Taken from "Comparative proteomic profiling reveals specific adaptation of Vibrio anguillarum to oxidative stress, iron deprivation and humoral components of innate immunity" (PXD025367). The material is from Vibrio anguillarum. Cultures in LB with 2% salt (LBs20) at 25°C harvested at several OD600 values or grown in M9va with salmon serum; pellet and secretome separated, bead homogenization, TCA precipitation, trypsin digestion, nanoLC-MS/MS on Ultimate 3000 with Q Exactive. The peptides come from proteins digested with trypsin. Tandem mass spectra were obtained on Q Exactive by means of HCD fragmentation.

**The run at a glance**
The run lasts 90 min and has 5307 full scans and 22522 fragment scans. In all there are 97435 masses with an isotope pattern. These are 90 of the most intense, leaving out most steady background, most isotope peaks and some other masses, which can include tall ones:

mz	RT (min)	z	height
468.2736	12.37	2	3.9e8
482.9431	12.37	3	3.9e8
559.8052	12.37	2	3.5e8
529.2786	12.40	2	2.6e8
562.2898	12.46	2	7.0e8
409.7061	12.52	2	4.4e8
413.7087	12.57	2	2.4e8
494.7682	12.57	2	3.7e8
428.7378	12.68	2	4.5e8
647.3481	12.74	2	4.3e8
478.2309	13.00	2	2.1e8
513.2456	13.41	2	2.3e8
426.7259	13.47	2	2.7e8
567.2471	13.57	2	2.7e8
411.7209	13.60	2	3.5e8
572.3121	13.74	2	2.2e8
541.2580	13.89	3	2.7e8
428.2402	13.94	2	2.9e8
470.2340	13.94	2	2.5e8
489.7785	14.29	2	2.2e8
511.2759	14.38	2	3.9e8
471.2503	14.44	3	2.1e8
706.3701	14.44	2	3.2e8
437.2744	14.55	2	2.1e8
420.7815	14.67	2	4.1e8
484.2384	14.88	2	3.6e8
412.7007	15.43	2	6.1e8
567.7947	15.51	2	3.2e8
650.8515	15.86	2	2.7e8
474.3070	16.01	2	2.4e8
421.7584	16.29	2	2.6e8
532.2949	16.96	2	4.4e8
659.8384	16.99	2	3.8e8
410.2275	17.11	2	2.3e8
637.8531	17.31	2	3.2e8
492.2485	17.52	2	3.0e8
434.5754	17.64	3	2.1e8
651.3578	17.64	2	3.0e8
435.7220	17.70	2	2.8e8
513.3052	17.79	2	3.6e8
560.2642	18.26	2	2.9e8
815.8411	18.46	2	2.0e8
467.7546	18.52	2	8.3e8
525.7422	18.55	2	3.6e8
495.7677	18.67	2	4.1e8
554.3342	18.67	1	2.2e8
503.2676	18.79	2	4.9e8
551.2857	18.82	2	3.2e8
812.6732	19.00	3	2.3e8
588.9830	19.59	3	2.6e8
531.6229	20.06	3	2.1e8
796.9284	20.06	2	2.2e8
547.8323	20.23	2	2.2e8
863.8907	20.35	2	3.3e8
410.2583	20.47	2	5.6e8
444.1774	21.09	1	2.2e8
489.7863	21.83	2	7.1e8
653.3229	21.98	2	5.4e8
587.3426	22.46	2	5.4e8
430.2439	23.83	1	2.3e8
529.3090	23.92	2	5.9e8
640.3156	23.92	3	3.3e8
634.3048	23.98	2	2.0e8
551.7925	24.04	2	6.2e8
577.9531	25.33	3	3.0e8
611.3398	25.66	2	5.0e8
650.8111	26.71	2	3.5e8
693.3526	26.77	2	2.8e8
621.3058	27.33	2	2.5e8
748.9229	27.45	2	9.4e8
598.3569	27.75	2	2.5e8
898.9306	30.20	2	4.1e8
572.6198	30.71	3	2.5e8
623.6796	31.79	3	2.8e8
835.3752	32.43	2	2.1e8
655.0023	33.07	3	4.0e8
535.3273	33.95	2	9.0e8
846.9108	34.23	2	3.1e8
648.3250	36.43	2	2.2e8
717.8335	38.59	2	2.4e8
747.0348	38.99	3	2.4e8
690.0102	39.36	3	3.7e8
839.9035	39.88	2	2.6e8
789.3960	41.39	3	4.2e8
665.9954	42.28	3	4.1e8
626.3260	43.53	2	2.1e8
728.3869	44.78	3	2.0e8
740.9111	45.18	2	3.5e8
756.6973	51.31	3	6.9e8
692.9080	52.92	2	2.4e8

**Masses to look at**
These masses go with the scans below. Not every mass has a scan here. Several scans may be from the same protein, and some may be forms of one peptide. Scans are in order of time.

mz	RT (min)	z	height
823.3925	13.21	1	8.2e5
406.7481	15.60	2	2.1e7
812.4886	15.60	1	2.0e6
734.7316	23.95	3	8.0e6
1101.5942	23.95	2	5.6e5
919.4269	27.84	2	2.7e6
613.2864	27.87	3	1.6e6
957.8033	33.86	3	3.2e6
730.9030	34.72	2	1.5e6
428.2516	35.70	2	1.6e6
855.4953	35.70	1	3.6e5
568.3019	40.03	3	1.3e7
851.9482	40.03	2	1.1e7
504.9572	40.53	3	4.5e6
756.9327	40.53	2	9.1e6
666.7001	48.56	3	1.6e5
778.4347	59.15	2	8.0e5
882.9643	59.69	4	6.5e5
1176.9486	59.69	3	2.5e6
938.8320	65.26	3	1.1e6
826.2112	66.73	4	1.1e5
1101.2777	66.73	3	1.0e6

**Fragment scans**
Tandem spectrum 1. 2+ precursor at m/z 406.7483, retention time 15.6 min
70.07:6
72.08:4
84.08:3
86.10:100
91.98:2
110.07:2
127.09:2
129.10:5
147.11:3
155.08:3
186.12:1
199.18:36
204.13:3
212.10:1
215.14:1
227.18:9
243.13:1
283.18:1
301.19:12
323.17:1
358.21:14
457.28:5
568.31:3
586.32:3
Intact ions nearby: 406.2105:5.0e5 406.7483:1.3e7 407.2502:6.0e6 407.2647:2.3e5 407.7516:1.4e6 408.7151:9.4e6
Candidate sequences:
1) LLEVGPGK [very strong]
Peak assignments: 70.07 imm(P), 72.08 imm(V), 84.08 imm(K-NH3), 86.10 imm(L/I), 127.09 int(GP-CO), 129.10 y1-H2O, 147.11 y1, 155.08 int(GP), 186.12 y2-H2O, 199.18 a2, 204.13 y2, 212.10 int(GPG), 215.14 int(LE-CO), 227.18 b2, 243.13 int(LE), 283.18 y3-H2O, 301.19 y3, 358.21 y4, 457.28 y5, 568.31 y6-H2O, 586.32 y6

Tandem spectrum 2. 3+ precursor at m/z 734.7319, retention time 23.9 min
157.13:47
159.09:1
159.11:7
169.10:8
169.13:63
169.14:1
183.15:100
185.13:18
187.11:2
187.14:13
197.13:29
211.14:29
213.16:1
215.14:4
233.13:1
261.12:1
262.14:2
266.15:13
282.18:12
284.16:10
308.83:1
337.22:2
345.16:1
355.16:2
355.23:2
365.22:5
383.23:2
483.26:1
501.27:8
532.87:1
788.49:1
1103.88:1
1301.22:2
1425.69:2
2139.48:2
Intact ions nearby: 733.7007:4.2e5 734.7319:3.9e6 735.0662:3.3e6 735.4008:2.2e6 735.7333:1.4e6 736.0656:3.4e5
Candidate sequences:
1) ALPLPVSVPSHC[+57.0215]ALMKPAADK [strong]
Peak assignments: 157.13 a2, 185.13 b2, 262.14 y2, 266.15 int(PVS-H2O), 282.18 b3, 284.16 int(PVS), 345.16 int(C[+57.0215]AL), 355.16 int(PAAD), 383.23 int(PVSV), 483.26 y5-H2O, 501.27 y5, 1425.69 y13

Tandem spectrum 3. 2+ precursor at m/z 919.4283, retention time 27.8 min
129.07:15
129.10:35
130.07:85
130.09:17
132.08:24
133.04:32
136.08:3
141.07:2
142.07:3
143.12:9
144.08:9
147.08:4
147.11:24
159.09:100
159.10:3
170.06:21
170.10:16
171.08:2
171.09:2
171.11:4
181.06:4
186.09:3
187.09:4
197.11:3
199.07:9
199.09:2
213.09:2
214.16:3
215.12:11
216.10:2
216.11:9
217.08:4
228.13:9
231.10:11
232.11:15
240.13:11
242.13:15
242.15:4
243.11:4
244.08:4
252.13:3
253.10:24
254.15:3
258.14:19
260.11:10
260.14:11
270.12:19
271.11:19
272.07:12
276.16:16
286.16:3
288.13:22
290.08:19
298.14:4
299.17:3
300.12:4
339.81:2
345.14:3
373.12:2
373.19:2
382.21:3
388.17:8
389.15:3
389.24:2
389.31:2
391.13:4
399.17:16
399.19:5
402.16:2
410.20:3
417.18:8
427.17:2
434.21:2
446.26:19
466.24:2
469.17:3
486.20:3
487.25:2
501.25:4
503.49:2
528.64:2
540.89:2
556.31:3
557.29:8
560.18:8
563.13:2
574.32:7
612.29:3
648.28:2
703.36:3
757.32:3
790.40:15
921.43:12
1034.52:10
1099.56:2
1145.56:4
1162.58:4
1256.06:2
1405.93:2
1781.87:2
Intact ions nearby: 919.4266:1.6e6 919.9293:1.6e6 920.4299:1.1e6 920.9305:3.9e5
Candidate sequences:
1) WTEC[+57.0215]VQLMSEQGIEK [very strong]
Peak assignments: 129.10 y1-H2O, 130.09 y1-NH3, 133.04 imm(C(cam)), 147.11 y1, 159.09 imm(W), 258.14 y2-H2O, 260.14 a2, 270.12 b2-H2O, 276.16 y2, 288.13 b2, 299.17 int(QGI), 345.14 int(SEQ), 373.12 int(TEC[+57.0215]-H2O), 373.19 int(QLM), 388.17 int(C[+57.0215]VQ), 389.15 int(EC[+57.0215]V), 389.24 y3, 391.13 int(TEC[+57.0215]), 399.17 b3-H2O, 402.16 int(SEQG), 417.18 b3, 446.26 y4, 501.25 int(C[+57.0215]VQL), 556.31 y5-H2O, 557.29 y5-NH3, 574.32 y5, 703.36 y6, 790.40 y7, 921.43 y8, 1034.52 y9, 1162.58 y10

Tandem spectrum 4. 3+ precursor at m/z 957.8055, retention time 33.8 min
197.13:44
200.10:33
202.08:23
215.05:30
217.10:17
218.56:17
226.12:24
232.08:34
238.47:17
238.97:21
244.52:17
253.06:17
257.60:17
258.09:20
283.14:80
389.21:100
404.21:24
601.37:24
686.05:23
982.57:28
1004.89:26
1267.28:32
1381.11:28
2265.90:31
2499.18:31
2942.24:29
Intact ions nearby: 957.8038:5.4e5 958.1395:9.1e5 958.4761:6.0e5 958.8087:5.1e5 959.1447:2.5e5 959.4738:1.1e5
Candidate sequences:
1) AC[+57.0215]EEAAQGEVVSPVNFNSPGQVVIAGNK [weak]
Peak assignments: 232.08 b2, 283.14 int(PGQ), 389.21 y4, 601.37 y6, 982.57 y10

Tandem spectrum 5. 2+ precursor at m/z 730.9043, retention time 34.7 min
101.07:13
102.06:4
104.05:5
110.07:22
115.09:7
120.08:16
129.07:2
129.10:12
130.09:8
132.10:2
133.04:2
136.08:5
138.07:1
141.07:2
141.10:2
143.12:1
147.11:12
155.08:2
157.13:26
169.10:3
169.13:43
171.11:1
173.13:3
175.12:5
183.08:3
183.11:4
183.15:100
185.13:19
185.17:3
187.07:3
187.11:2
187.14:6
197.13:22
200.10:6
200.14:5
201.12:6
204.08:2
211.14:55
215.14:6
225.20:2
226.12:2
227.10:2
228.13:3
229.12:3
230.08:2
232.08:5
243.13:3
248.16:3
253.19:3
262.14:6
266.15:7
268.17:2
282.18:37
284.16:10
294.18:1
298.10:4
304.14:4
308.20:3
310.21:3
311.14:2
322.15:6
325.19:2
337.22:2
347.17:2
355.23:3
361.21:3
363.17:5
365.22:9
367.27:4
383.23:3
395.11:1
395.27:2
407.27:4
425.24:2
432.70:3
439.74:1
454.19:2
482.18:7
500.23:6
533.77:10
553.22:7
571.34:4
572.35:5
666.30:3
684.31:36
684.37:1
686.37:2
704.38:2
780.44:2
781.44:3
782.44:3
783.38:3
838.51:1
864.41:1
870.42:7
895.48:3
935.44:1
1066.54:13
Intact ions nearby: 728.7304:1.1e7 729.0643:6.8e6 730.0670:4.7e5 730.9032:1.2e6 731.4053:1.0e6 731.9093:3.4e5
Relative to scan 2, this peptide measures about 741.38 Da lighter. Shared peaks include that scan's b2 and b3. Moved by the same mass: that scan's y13 to 684.31 (y6 here).
Candidate sequences:
1) ALPLPVSVPSHC[+57.0215]AL [very strong]
Peak assignments: 110.07 imm(H), 132.10 y1, 133.04 imm(C(cam)), 157.13 a2, 185.13 b2, 266.15 int(PVS-H2O), 282.18 b3, 284.16 int(PVS), 304.14 int(PSH-H2O), 308.20 int(PLP), 310.21 int(LPV), 322.15 int(PSH), 363.17 y3, 367.27 a4, 383.23 int(PVSV), 395.27 b4, 407.27 int(PLPV), 482.18 int(PSHC[+57.0215]), 500.23 y4, 533.77 y10++, 553.22 int(PSHC[+57.0215]A), 666.30 y6-H2O, 684.31 y6, 783.38 y7, 870.42 y8, 1066.54 y10

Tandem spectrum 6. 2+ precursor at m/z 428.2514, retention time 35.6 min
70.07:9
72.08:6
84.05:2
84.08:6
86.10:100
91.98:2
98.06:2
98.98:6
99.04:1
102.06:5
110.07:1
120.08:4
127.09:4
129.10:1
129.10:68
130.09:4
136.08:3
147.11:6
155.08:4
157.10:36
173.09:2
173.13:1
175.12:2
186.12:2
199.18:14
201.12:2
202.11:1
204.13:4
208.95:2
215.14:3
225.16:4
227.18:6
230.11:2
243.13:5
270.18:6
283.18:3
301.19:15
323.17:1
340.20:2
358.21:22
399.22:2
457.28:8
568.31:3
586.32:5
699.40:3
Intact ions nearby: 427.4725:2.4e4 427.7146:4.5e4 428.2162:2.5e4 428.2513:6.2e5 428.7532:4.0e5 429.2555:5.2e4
Against scan 1, this peptide measures about 43.01 Da heavier. The peaks in common include scan 1's y1, y2, y3, y4, y5 and y6. Shifted by that mass: that scan's b2 to 270.18.
Candidate sequences:
1) [+43.0058]-LLEVGPGK [strong]
Peak assignments: 70.07 imm(P), 72.08 imm(V), 84.05 imm(E-H2O), 84.08 imm(K-NH3), 86.10 imm(L/I), 102.06 imm(E), 127.09 int(GP-CO), 129.10 a1, 130.09 y1-NH3, 147.11 y1, 155.08 int(GP), 157.10 b1, 186.12 y2-H2O, 204.13 y2, 215.14 int(LE-CO), 243.13 int(LE), 270.18 b2, 283.18 y3-H2O, 301.19 y3, 340.20 y4-H2O, 358.21 y4, 399.22 b3, 457.28 y5, 568.31 y6-H2O, 586.32 y6, 699.40 y7

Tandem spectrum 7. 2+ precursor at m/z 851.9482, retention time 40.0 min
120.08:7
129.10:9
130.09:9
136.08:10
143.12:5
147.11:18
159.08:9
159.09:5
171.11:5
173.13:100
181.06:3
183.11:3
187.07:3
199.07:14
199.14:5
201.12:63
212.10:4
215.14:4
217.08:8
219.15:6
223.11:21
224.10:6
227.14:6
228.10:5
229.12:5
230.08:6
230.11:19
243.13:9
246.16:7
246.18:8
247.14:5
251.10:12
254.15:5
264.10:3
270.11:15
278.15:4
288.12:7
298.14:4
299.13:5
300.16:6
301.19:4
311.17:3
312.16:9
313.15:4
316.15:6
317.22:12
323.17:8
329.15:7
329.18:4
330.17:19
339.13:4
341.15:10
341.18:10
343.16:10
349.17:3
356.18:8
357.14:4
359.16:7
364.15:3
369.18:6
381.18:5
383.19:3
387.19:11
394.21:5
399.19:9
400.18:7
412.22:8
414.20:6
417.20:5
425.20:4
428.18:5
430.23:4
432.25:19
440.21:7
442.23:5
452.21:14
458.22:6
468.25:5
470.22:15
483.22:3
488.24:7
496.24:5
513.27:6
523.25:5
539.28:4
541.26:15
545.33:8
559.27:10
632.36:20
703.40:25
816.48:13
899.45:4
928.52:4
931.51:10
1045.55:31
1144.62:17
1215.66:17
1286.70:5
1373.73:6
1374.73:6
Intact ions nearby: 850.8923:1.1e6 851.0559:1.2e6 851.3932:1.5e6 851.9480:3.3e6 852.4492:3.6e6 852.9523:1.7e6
Candidate sequences:
1) SLESAAVNDIASLDAVK [very strong]
Peak assignments: 129.10 y1-H2O, 130.09 y1-NH3, 143.12 int(AV-CO), 147.11 y1, 159.08 int(SA), 171.11 int(AV), 173.13 a2, 183.11 b2-H2O, 187.07 int(DA), 199.07 int(ES-H2O), 201.12 b2, 212.10 int(SAA-H2O), 215.14 int(LE-CO), 217.08 int(ES), 229.12 int(DI), 230.08 int(ND), 230.11 int(SAA), 243.13 int(LE), 246.18 y2, 270.11 int(ESA-H2O), 288.12 int(ESA), 298.14 int(SLD-H2O), 300.16 int(DIA), 312.16 b3-H2O, 316.15 int(SLD), 317.22 y3, 329.15 int(VND), 329.18 int(SAAV), 330.17 b3, 343.16 int(NDI), 359.16 int(ESAA), 387.19 int(DIAS), 399.19 b4-H2O, 400.18 int(AVND), 414.20 int(NDIA), 417.20 b4, 432.25 y4, 442.23 int(VNDI), 470.22 b5-H2O, 488.24 b5, 541.26 b6-H2O, 545.33 y5, 559.27 b6, 632.36 y6, 703.40 y7, 816.48 y8, 931.51 y9, 1045.55 y10, 1144.62 y11, 1215.66 y12, 1286.70 y13, 1373.73 y14, 1374.73 y14 M+1

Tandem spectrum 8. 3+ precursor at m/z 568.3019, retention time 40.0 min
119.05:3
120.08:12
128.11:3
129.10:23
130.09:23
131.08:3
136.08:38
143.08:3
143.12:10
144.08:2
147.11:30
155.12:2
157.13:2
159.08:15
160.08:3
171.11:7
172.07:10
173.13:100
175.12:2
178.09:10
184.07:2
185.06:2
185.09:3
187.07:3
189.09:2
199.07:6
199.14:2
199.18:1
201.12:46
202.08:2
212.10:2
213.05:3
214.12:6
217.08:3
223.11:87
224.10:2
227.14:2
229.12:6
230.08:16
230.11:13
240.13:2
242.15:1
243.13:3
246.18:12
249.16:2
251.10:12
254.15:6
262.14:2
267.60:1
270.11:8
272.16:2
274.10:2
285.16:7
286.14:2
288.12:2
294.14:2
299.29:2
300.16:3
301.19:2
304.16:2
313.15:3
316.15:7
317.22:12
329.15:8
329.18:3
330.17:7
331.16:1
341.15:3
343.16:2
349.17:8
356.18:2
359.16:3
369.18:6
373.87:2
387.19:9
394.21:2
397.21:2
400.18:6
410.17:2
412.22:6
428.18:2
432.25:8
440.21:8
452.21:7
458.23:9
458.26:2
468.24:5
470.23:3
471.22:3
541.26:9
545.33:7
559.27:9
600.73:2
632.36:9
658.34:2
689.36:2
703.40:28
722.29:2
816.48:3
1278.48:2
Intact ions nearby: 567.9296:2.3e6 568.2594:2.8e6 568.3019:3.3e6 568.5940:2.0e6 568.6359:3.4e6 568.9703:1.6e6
Same neutral mass as scan 7, in a different charge state and at about the same time. Shared peaks include that scan's y1, y2, y3, y4, y5, y6, y7 and y8.
Candidate sequences:
1) SLESAAVNDIASLDAVK [very strong]
Peak assignments: 129.10 y1-H2O, 130.09 y1-NH3, 147.11 y1, 173.13 a2, 201.12 b2, 212.10 int(SAA-H2O), 230.11 int(SAA), 242.15 int(AAV), 246.18 y2, 254.15 int(IAS-H2O), 270.11 int(ESA-H2O), 272.16 int(IAS), 285.16 int(AVN), 286.14 int(DAV), 288.12 int(ESA), 300.16 int(DIA), 316.15 int(SLD), 317.22 y3, 329.15 int(VND), 329.18 int(SAAV), 330.17 b3, 343.16 int(NDI), 359.16 int(ESAA), 387.19 int(DIAS), 400.18 int(AVND), 432.25 y4, 470.23 b5-H2O, 541.26 b6-H2O, 545.33 y5, 559.27 b6, 632.36 y6, 658.34 b7, 703.40 y7, 816.48 y8

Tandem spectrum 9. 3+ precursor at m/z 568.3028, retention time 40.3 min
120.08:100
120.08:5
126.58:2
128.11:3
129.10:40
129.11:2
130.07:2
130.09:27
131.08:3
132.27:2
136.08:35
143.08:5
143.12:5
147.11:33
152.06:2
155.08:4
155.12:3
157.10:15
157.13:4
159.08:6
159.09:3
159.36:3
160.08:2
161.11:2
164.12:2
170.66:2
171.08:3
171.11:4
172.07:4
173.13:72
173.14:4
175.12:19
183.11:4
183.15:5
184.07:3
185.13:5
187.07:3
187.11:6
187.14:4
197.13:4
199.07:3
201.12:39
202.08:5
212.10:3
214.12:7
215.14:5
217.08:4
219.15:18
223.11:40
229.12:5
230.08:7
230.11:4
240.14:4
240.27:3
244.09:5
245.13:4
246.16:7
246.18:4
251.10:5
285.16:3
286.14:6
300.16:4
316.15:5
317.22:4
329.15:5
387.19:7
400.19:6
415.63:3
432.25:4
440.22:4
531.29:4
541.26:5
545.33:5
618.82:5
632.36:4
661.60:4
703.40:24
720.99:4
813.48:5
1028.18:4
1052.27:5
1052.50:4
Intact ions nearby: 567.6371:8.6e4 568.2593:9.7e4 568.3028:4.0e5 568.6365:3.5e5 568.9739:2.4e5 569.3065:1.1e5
Same precursor as scan 8 and at about the same time. Shared peaks include that scan's b2, y1, y2, y3, y4, y5, y6 and y7.
Candidate sequences:
1) SLESAAVNDIASLDAVK [very strong]
Peak assignments: 129.10 y1-H2O, 130.09 y1-NH3, 147.11 y1, 173.13 a2, 183.11 b2-H2O, 201.12 b2, 212.10 int(SAA-H2O), 230.11 int(SAA), 246.18 y2, 285.16 int(AVN), 286.14 int(DAV), 300.16 int(DIA), 316.15 int(SLD), 317.22 y3, 329.15 int(VND), 387.19 int(DIAS), 400.19 int(AVND), 432.25 y4, 541.26 b6-H2O, 545.33 y5, 632.36 y6, 703.40 y7

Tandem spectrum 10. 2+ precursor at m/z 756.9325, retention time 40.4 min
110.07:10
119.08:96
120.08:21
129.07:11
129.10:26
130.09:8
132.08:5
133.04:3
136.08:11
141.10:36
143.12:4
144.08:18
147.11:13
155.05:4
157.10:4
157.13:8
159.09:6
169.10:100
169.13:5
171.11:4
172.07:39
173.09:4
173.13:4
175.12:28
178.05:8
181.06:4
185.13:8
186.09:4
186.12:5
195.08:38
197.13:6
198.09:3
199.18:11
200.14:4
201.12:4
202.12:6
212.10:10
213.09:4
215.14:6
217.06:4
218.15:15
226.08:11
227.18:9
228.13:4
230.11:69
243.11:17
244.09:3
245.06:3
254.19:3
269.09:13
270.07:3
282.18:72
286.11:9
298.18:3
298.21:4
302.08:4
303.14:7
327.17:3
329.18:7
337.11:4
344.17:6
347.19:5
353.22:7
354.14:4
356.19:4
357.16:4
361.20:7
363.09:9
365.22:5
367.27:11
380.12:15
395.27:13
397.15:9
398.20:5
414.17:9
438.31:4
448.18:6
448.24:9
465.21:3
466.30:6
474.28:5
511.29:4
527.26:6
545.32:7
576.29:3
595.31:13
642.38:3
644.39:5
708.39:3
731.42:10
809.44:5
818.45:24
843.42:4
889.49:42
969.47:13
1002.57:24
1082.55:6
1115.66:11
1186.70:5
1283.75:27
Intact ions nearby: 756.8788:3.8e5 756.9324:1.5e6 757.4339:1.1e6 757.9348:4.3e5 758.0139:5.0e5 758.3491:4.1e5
Candidate sequences:
1) TQPALLASSVALWR [very strong]
Peak assignments: 159.09 imm(W), 175.12 y1, 202.12 a2, 212.10 b2-H2O, 213.09 b2-NH3, 230.11 b2, 282.18 int(PAL), 298.21 int(ALL), 327.17 b3, 344.17 y2-NH3, 361.20 y2, 395.27 int(PALL), 398.20 b4, 466.30 int(PALLA), 474.28 y3, 511.29 b5, 545.32 y4, 642.38 y12++, 644.39 y5, 731.42 y6, 818.45 y7, 889.49 y8, 1002.57 y9, 1115.66 y10, 1186.70 y11, 1283.75 y12

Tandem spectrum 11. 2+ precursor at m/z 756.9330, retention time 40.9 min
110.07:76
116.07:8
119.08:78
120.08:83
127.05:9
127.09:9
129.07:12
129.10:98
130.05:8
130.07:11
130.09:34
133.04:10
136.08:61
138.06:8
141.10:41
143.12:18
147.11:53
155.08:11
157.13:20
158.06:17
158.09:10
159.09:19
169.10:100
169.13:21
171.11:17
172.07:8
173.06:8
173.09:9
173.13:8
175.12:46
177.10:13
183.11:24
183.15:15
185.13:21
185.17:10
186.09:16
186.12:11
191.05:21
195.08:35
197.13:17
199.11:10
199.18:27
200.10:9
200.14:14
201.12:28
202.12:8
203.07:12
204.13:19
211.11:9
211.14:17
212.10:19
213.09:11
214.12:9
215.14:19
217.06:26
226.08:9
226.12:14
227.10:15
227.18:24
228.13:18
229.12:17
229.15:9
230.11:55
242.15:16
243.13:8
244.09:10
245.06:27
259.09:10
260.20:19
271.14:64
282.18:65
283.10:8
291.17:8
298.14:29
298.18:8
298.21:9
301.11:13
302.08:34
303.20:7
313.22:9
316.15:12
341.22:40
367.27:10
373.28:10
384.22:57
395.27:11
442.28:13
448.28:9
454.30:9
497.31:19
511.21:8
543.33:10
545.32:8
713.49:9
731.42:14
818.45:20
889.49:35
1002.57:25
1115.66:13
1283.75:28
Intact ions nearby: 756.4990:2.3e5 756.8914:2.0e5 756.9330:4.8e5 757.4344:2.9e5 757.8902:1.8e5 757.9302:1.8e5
The same precursor as scan 10. Shared peaks include scan 10's y1, y4, y6, y7, y8, y9, y10 and y12.
Candidate sequences:
1) TQPALLASSVALWR [strong]
Peak assignments: 158.09 y1-NH3, 159.09 imm(W), 175.12 y1, 202.12 a2, 212.10 b2-H2O, 213.09 b2-NH3, 230.11 b2, 545.32 y4, 731.42 y6, 818.45 y7, 889.49 y8, 1002.57 y9, 1115.66 y10, 1283.75 y12

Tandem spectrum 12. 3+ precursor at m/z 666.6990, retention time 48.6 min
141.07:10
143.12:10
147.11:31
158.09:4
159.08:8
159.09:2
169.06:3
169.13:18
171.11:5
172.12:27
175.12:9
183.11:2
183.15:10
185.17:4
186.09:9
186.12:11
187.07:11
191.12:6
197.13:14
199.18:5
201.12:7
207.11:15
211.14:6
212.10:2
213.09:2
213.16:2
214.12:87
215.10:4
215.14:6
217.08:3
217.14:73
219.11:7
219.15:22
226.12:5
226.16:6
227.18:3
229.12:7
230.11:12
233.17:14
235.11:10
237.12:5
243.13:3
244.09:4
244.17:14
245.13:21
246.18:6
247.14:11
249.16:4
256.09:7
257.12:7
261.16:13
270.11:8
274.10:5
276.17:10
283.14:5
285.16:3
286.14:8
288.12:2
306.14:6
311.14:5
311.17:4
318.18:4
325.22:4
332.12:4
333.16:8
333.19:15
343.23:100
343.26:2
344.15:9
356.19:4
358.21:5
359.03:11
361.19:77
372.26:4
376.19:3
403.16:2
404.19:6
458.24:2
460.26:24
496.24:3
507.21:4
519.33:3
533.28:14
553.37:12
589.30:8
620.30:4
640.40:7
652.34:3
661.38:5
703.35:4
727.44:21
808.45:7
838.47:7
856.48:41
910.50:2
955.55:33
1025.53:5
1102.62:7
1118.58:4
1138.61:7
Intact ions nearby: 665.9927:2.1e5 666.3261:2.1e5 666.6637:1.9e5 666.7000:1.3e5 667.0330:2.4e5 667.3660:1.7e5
Candidate sequences:
1) MIIFANAVIDDLYFKPK [very strong]
Peak assignments: 147.11 y1, 217.14 a2, 226.16 y2-H2O, 244.17 y2, 245.13 b2, 358.21 b3, 372.26 y3, 519.33 y4, 910.50 y7, 955.55 b9-H2O, 1025.53 y8, 1138.61 y9
Likely interfering peptide: ADSFAVDATYFFKPNFR (3+, m/z 665.99): 175.12 y1, 187.07 b2, 274.10 b3, 533.28 y4, 661.38 y5, 808.45 y6, 1118.58 y8

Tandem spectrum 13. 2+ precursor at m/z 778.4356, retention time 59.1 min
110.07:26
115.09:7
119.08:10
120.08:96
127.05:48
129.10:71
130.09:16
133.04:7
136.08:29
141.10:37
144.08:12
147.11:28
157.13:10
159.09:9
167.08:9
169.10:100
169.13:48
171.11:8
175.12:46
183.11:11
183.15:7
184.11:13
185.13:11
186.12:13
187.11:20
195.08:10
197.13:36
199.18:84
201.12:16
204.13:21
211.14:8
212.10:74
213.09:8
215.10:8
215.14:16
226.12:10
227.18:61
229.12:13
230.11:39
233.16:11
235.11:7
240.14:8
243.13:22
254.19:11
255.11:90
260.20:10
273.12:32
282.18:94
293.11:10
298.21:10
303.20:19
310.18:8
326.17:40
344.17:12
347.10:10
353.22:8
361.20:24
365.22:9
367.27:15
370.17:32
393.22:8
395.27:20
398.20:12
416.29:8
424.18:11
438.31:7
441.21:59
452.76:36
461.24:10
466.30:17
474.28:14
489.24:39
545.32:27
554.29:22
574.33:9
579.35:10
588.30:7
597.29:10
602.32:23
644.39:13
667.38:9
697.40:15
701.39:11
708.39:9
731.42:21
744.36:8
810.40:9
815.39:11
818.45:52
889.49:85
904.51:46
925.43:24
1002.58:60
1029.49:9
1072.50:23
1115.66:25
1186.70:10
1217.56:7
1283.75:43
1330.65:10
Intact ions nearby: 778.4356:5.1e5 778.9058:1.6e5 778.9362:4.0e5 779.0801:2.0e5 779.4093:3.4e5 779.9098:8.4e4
Relative to scan 11, the neutral mass is about 43.01 Da heavier. The peaks in common include scan 11's y1, y4, y6, y7, y8, y9, y10 and y12. Moved by the same mass: that scan's b2 to 273.12.
Candidate sequences:
1) [+43.0058]-TQPALLASSVALWR [strong]
Peak assignments: 159.09 imm(W), 175.12 y1, 255.11 b2-H2O, 273.12 b2, 282.18 int(PAL), 298.21 int(ALL), 344.17 y2-NH3, 361.20 y2, 370.17 b3, 395.27 int(PALL), 424.18 b4-NH3, 441.21 b4, 466.30 int(PALLA), 474.28 y3, 545.32 y4, 554.29 b5, 644.39 y5, 667.38 b6, 697.40 y13-H2O++, 731.42 y6, 818.45 y7, 889.49 y8, 1002.58 y9, 1115.66 y10, 1186.70 y11, 1283.75 y12

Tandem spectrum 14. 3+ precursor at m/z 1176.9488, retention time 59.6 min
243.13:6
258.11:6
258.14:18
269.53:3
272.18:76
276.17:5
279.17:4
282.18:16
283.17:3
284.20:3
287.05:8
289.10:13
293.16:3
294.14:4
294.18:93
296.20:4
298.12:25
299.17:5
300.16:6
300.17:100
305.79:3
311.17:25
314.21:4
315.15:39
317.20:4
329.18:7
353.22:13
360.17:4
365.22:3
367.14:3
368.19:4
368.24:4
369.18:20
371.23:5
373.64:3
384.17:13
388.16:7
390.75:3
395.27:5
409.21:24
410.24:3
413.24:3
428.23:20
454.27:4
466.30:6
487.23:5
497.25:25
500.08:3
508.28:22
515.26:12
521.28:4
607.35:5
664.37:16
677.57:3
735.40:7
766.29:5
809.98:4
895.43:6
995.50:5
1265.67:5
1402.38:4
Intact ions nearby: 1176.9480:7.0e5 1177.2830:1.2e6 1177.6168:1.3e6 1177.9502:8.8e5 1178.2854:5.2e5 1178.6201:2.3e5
Candidate sequences:
1) LWQSLGLEQPALLAGHSLGEYSALVC[+57.0215]AGVVDFK [strong]
Peak assignments: 243.13 int(LE), 258.11 int(EQ), 258.14 int(SLG), 272.18 a2, 276.17 y2-H2O, 282.18 int(PAL), 284.20 int(LGL), 289.10 int(C[+57.0215]AG), 294.18 y2, 300.16 int(GLE), 300.17 b2, 311.17 int(QSL-H2O), 315.15 int(WQ), 329.18 int(QSL), 371.23 int(SLGL), 388.16 int(VC[+57.0215]AG), 395.27 int(PALL), 409.21 y3, 410.24 int(QPAL), 413.24 int(LGLE), 428.23 b3, 466.30 int(PALLA), 497.25 b4-H2O, 508.28 y4, 515.26 b4, 607.35 y5, 664.37 y6, 735.40 y7, 895.43 y8, 1265.67 y12

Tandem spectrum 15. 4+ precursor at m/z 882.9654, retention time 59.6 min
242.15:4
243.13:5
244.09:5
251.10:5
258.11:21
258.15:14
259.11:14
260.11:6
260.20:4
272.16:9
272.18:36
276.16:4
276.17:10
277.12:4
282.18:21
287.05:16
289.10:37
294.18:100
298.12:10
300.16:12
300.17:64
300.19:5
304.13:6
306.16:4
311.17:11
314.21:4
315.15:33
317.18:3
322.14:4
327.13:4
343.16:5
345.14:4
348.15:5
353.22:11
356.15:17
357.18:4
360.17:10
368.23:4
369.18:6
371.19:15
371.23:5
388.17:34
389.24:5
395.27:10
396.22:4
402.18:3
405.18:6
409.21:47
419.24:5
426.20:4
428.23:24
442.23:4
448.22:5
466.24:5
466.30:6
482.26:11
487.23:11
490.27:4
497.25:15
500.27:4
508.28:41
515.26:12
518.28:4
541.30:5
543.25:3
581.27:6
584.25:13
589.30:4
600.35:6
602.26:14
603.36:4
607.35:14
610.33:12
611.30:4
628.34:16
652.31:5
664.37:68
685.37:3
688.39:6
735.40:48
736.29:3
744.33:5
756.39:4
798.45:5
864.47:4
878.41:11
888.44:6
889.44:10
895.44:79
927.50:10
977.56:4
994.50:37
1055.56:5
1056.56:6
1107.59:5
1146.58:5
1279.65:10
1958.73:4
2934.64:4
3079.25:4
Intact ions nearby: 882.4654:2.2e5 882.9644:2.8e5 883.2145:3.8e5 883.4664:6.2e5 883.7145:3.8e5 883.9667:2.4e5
Same neutral mass as scan 14, in a different charge state and at about the same time. Shared peaks include that scan's b4, y2, y3, y4, y5, y6, y7 and y8.
Candidate sequences:
1) LWQSLGLEQPALLAGHSLGEYSALVC[+57.0215]AGVVDFK [very strong]
Peak assignments: 242.15 int(LAG), 243.13 int(LE), 251.10 int(YS), 258.11 int(EQ), 258.15 int(SLG), 260.11 int(VC[+57.0215]), 272.16 int(SAL), 272.18 a2, 276.17 y2-H2O, 282.18 int(PAL), 289.10 int(C[+57.0215]AG), 294.18 y2, 300.16 int(GLE), 300.17 b2, 304.13 int(YSA-H2O), 315.15 int(WQ), 322.14 int(YSA), 371.19 int(LEQ), 371.23 int(SLGL), 388.17 int(VC[+57.0215]AG), 395.27 int(PALL), 402.18 int(WQS), 409.21 y3, 426.20 int(EQPA), 428.23 b3, 448.22 y8++, 466.30 int(PALLA), 490.27 y4-H2O, 497.25 b4-H2O, 508.28 y4, 515.26 b4, 600.35 a5, 607.35 y5, 628.34 b5, 664.37 y6, 685.37 b6, 735.40 y7, 798.45 b7, 878.41 y8-NH3, 895.44 y8, 927.50 b8, 994.50 y9, 1055.56 b9, 1056.56 b9 M+1, 1107.59 y10

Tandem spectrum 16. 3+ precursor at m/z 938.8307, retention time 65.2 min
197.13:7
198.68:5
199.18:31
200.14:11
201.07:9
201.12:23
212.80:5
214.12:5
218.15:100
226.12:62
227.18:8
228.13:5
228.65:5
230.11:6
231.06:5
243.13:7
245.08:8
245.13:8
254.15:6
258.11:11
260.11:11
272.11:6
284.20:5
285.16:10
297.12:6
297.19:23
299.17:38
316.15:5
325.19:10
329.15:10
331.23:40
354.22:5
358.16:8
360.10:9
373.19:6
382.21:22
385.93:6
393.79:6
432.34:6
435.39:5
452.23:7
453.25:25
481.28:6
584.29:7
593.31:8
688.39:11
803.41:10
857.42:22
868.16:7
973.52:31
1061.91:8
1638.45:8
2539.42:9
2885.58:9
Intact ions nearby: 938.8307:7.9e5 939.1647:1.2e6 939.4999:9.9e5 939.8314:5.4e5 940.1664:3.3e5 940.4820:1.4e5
Candidate sequences:
1) GQLMQEAVPAGVGAM[+15.9949]SAIIGLDDELIAK isolated at M+1 [strong]
Peak assignments: 200.14 y2-H2O, 201.12 y2-NH3, 214.12 int(GVG), 218.15 y2, 226.12 int(PAG), 228.13 int(AGV), 284.20 int(IIG), 285.16 int(AGVG), 299.17 b3, 325.19 int(VPAG), 329.15 int(QEA), 331.23 y3, 358.16 int(DEL), 360.10 int(DDE), 373.19 int(QLM), 382.21 int(PAGVG), 453.25 int(PAGVGA), 688.39 y6, 803.41 y7, 857.42 b8, 973.52 y9

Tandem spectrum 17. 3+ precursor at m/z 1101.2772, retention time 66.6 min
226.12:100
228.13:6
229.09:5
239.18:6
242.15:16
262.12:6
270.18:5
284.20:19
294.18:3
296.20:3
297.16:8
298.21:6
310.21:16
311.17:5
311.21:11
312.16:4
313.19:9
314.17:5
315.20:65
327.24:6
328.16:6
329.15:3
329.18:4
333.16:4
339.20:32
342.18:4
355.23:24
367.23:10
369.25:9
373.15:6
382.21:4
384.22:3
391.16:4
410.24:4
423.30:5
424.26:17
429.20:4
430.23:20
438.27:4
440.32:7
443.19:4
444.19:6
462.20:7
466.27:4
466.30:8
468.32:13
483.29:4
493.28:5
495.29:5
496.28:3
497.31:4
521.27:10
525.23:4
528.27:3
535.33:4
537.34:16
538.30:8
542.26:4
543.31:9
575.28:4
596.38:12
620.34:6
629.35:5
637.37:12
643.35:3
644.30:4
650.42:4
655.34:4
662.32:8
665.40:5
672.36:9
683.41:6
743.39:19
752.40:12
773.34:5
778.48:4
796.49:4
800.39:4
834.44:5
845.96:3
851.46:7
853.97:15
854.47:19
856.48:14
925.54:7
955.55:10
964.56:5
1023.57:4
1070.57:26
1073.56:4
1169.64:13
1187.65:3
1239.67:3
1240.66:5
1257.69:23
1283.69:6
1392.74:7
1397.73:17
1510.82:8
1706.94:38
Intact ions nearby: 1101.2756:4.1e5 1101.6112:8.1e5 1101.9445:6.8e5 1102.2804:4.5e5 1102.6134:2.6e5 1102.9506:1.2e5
Candidate sequences:
1) LAVALQSIEFNAPQIPVINNVDVIAEIDPAK [very strong]
Peak assignments: 226.12 int(PQ), 228.13 int(IN), 229.09 int(NN), 242.15 int(LQ), 262.12 int(FN), 284.20 b3, 297.16 int(APQ), 310.21 int(IPV), 311.17 int(LQS-H2O), 313.19 int(ALQ), 314.17 int(VDV), 315.20 y3, 327.24 a4, 328.16 int(NNV), 329.15 int(NVD), 329.18 int(LQS), 333.16 int(FNA), 339.20 int(PQI), 342.18 int(INN), 355.23 b4, 373.15 int(EFN-H2O), 391.16 int(EFN), 410.24 int(APQI), 423.30 int(IPVI), 424.26 int(PVIN), 429.20 int(AEID), 430.23 y4, 438.27 int(QIPV), 440.32 a5, 443.19 int(NNVD), 462.20 int(EFNA), 468.32 b5, 535.33 int(PQIPV), 538.30 int(PVINN), 543.31 y5, 596.38 b6, 637.37 int(PVINNV), 665.40 b7-H2O, 672.36 y6, 683.41 b7, 743.39 y7, 778.48 b8-H2O, 796.49 b8, 853.97 y16++, 854.47 y16++ M+1, 856.48 y8, 925.54 b9, 955.55 y9, 1070.57 y10, 1169.64 y11, 1239.67 b12-H2O, 1240.66 b12-NH3, 1257.69 b12, 1283.69 y12, 1397.73 y13, 1510.82 y14, 1706.94 y16

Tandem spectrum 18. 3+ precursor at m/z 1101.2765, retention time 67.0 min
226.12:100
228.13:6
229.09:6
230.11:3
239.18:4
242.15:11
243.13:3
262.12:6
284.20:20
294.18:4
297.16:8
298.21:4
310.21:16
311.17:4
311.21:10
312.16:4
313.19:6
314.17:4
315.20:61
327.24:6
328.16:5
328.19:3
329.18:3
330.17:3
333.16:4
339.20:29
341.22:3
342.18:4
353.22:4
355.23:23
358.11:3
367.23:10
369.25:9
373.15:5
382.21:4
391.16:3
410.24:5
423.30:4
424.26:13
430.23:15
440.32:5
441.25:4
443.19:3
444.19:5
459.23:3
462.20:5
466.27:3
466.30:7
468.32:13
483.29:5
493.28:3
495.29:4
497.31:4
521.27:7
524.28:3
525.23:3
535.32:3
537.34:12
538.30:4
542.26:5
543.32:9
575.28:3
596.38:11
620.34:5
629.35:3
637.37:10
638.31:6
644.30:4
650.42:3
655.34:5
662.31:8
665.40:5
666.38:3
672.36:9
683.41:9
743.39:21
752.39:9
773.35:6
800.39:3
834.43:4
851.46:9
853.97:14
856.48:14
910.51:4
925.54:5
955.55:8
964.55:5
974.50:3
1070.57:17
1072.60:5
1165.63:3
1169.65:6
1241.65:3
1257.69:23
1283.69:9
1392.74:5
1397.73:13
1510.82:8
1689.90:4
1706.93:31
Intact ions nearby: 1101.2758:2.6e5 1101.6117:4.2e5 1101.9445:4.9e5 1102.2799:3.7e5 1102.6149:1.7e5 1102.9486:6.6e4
The same precursor as scan 17 and at about the same time. The peaks in common include scan 17's y9, y10, y11, y12, y13, y14, y16 and y16++.
Candidate sequences:
1) LAVALQSIEFNAPQIPVINNVDVIAEIDPAK [very strong]
Peak assignments: 226.12 int(PQ), 228.13 int(IN), 229.09 int(NN), 242.15 int(LQ), 243.13 int(IE), 262.12 int(FN), 284.20 b3, 297.16 int(APQ), 310.21 int(IPV), 311.17 int(LQS-H2O), 312.16 int(SIE-H2O), 313.19 int(ALQ), 314.17 int(VDV), 315.20 y3, 327.24 a4, 328.16 int(NNV), 328.19 int(DVI), 329.18 int(LQS), 330.17 int(SIE), 333.16 int(FNA), 339.20 int(PQI), 342.18 int(INN), 355.23 b4, 373.15 int(EFN-H2O), 391.16 int(EFN), 410.24 int(APQI), 423.30 int(IPVI), 424.26 int(PVIN), 430.23 y4, 440.32 a5, 441.25 int(VINN), 443.19 int(NNVD), 462.20 int(EFNA), 468.32 b5, 535.32 int(PQIPV), 538.30 int(PVINN), 543.32 y5, 596.38 b6, 637.37 int(PVINNV), 665.40 b7-H2O, 666.38 b7-NH3, 672.36 y6, 683.41 b7, 743.39 y7, 853.97 y16++, 856.48 y8, 910.51 y17++, 925.54 b9, 955.55 y9, 1070.57 y10, 1072.60 b10, 1169.65 y11, 1257.69 b12, 1283.69 y12, 1397.73 y13, 1510.82 y14, 1689.90 y16-NH3, 1706.93 y16

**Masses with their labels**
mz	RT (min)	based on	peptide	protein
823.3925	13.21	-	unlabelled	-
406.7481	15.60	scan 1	LLEVGPGK	fabD
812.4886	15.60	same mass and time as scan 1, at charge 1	LLEVGPGK	fabD
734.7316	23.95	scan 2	ALPLPVSVPSHC[+57.0215]ALMKPAADK	fabD
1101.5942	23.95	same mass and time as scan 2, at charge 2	ALPLPVSVPSHC[+57.0215]ALMKPAADK	fabD
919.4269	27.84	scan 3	WTEC[+57.0215]VQLMSEQGIEK	fabD
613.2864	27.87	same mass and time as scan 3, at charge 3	WTEC[+57.0215]VQLMSEQGIEK	fabD
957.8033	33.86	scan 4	AC[+57.0215]EEAAQGEVVSPVNFNSPGQVVIAGNK (uncertain)	fabD, if the peptide is right
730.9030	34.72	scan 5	ALPLPVSVPSHC[+57.0215]AL	fabD
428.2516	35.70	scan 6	[+43.0058]-LLEVGPGK	fabD
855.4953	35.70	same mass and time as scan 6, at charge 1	[+43.0058]-LLEVGPGK	fabD
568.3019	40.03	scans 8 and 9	SLESAAVNDIASLDAVK	fabD
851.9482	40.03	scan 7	SLESAAVNDIASLDAVK	fabD
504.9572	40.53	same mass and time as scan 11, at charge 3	TQPALLASSVALWR	fabD
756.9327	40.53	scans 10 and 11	TQPALLASSVALWR	fabD
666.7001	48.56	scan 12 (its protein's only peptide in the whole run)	MIIFANAVIDDLYFKPK	Helicase (A0ABD4KUF7) (rests on one peptide)
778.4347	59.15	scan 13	[+43.0058]-TQPALLASSVALWR	fabD
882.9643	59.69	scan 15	LWQSLGLEQPALLAGHSLGEYSALVC[+57.0215]AGVVDFK	fabD
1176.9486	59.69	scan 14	LWQSLGLEQPALLAGHSLGEYSALVC[+57.0215]AGVVDFK	fabD
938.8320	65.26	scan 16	GQLMQEAVPAGVGAM[+15.9949]SAIIGLDDELIAK isolated at M+1	fabD
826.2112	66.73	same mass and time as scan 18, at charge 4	LAVALQSIEFNAPQIPVINNVDVIAEIDPAK	a variant or close relative of fabD
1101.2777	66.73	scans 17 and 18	LAVALQSIEFNAPQIPVINNVDVIAEIDPAK	a variant or close relative of fabD

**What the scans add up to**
- Scans 1, 2, 3, 5, 6, 7, 8, 9, 10, 11, 13, 14, 15, 16, 17 and 18: 9 peptides of Malonyl CoA-acyl carrier protein transacylase (fabD, A0A1Q1KLJ5) or of its close relatives. Scan 4 may belong here too.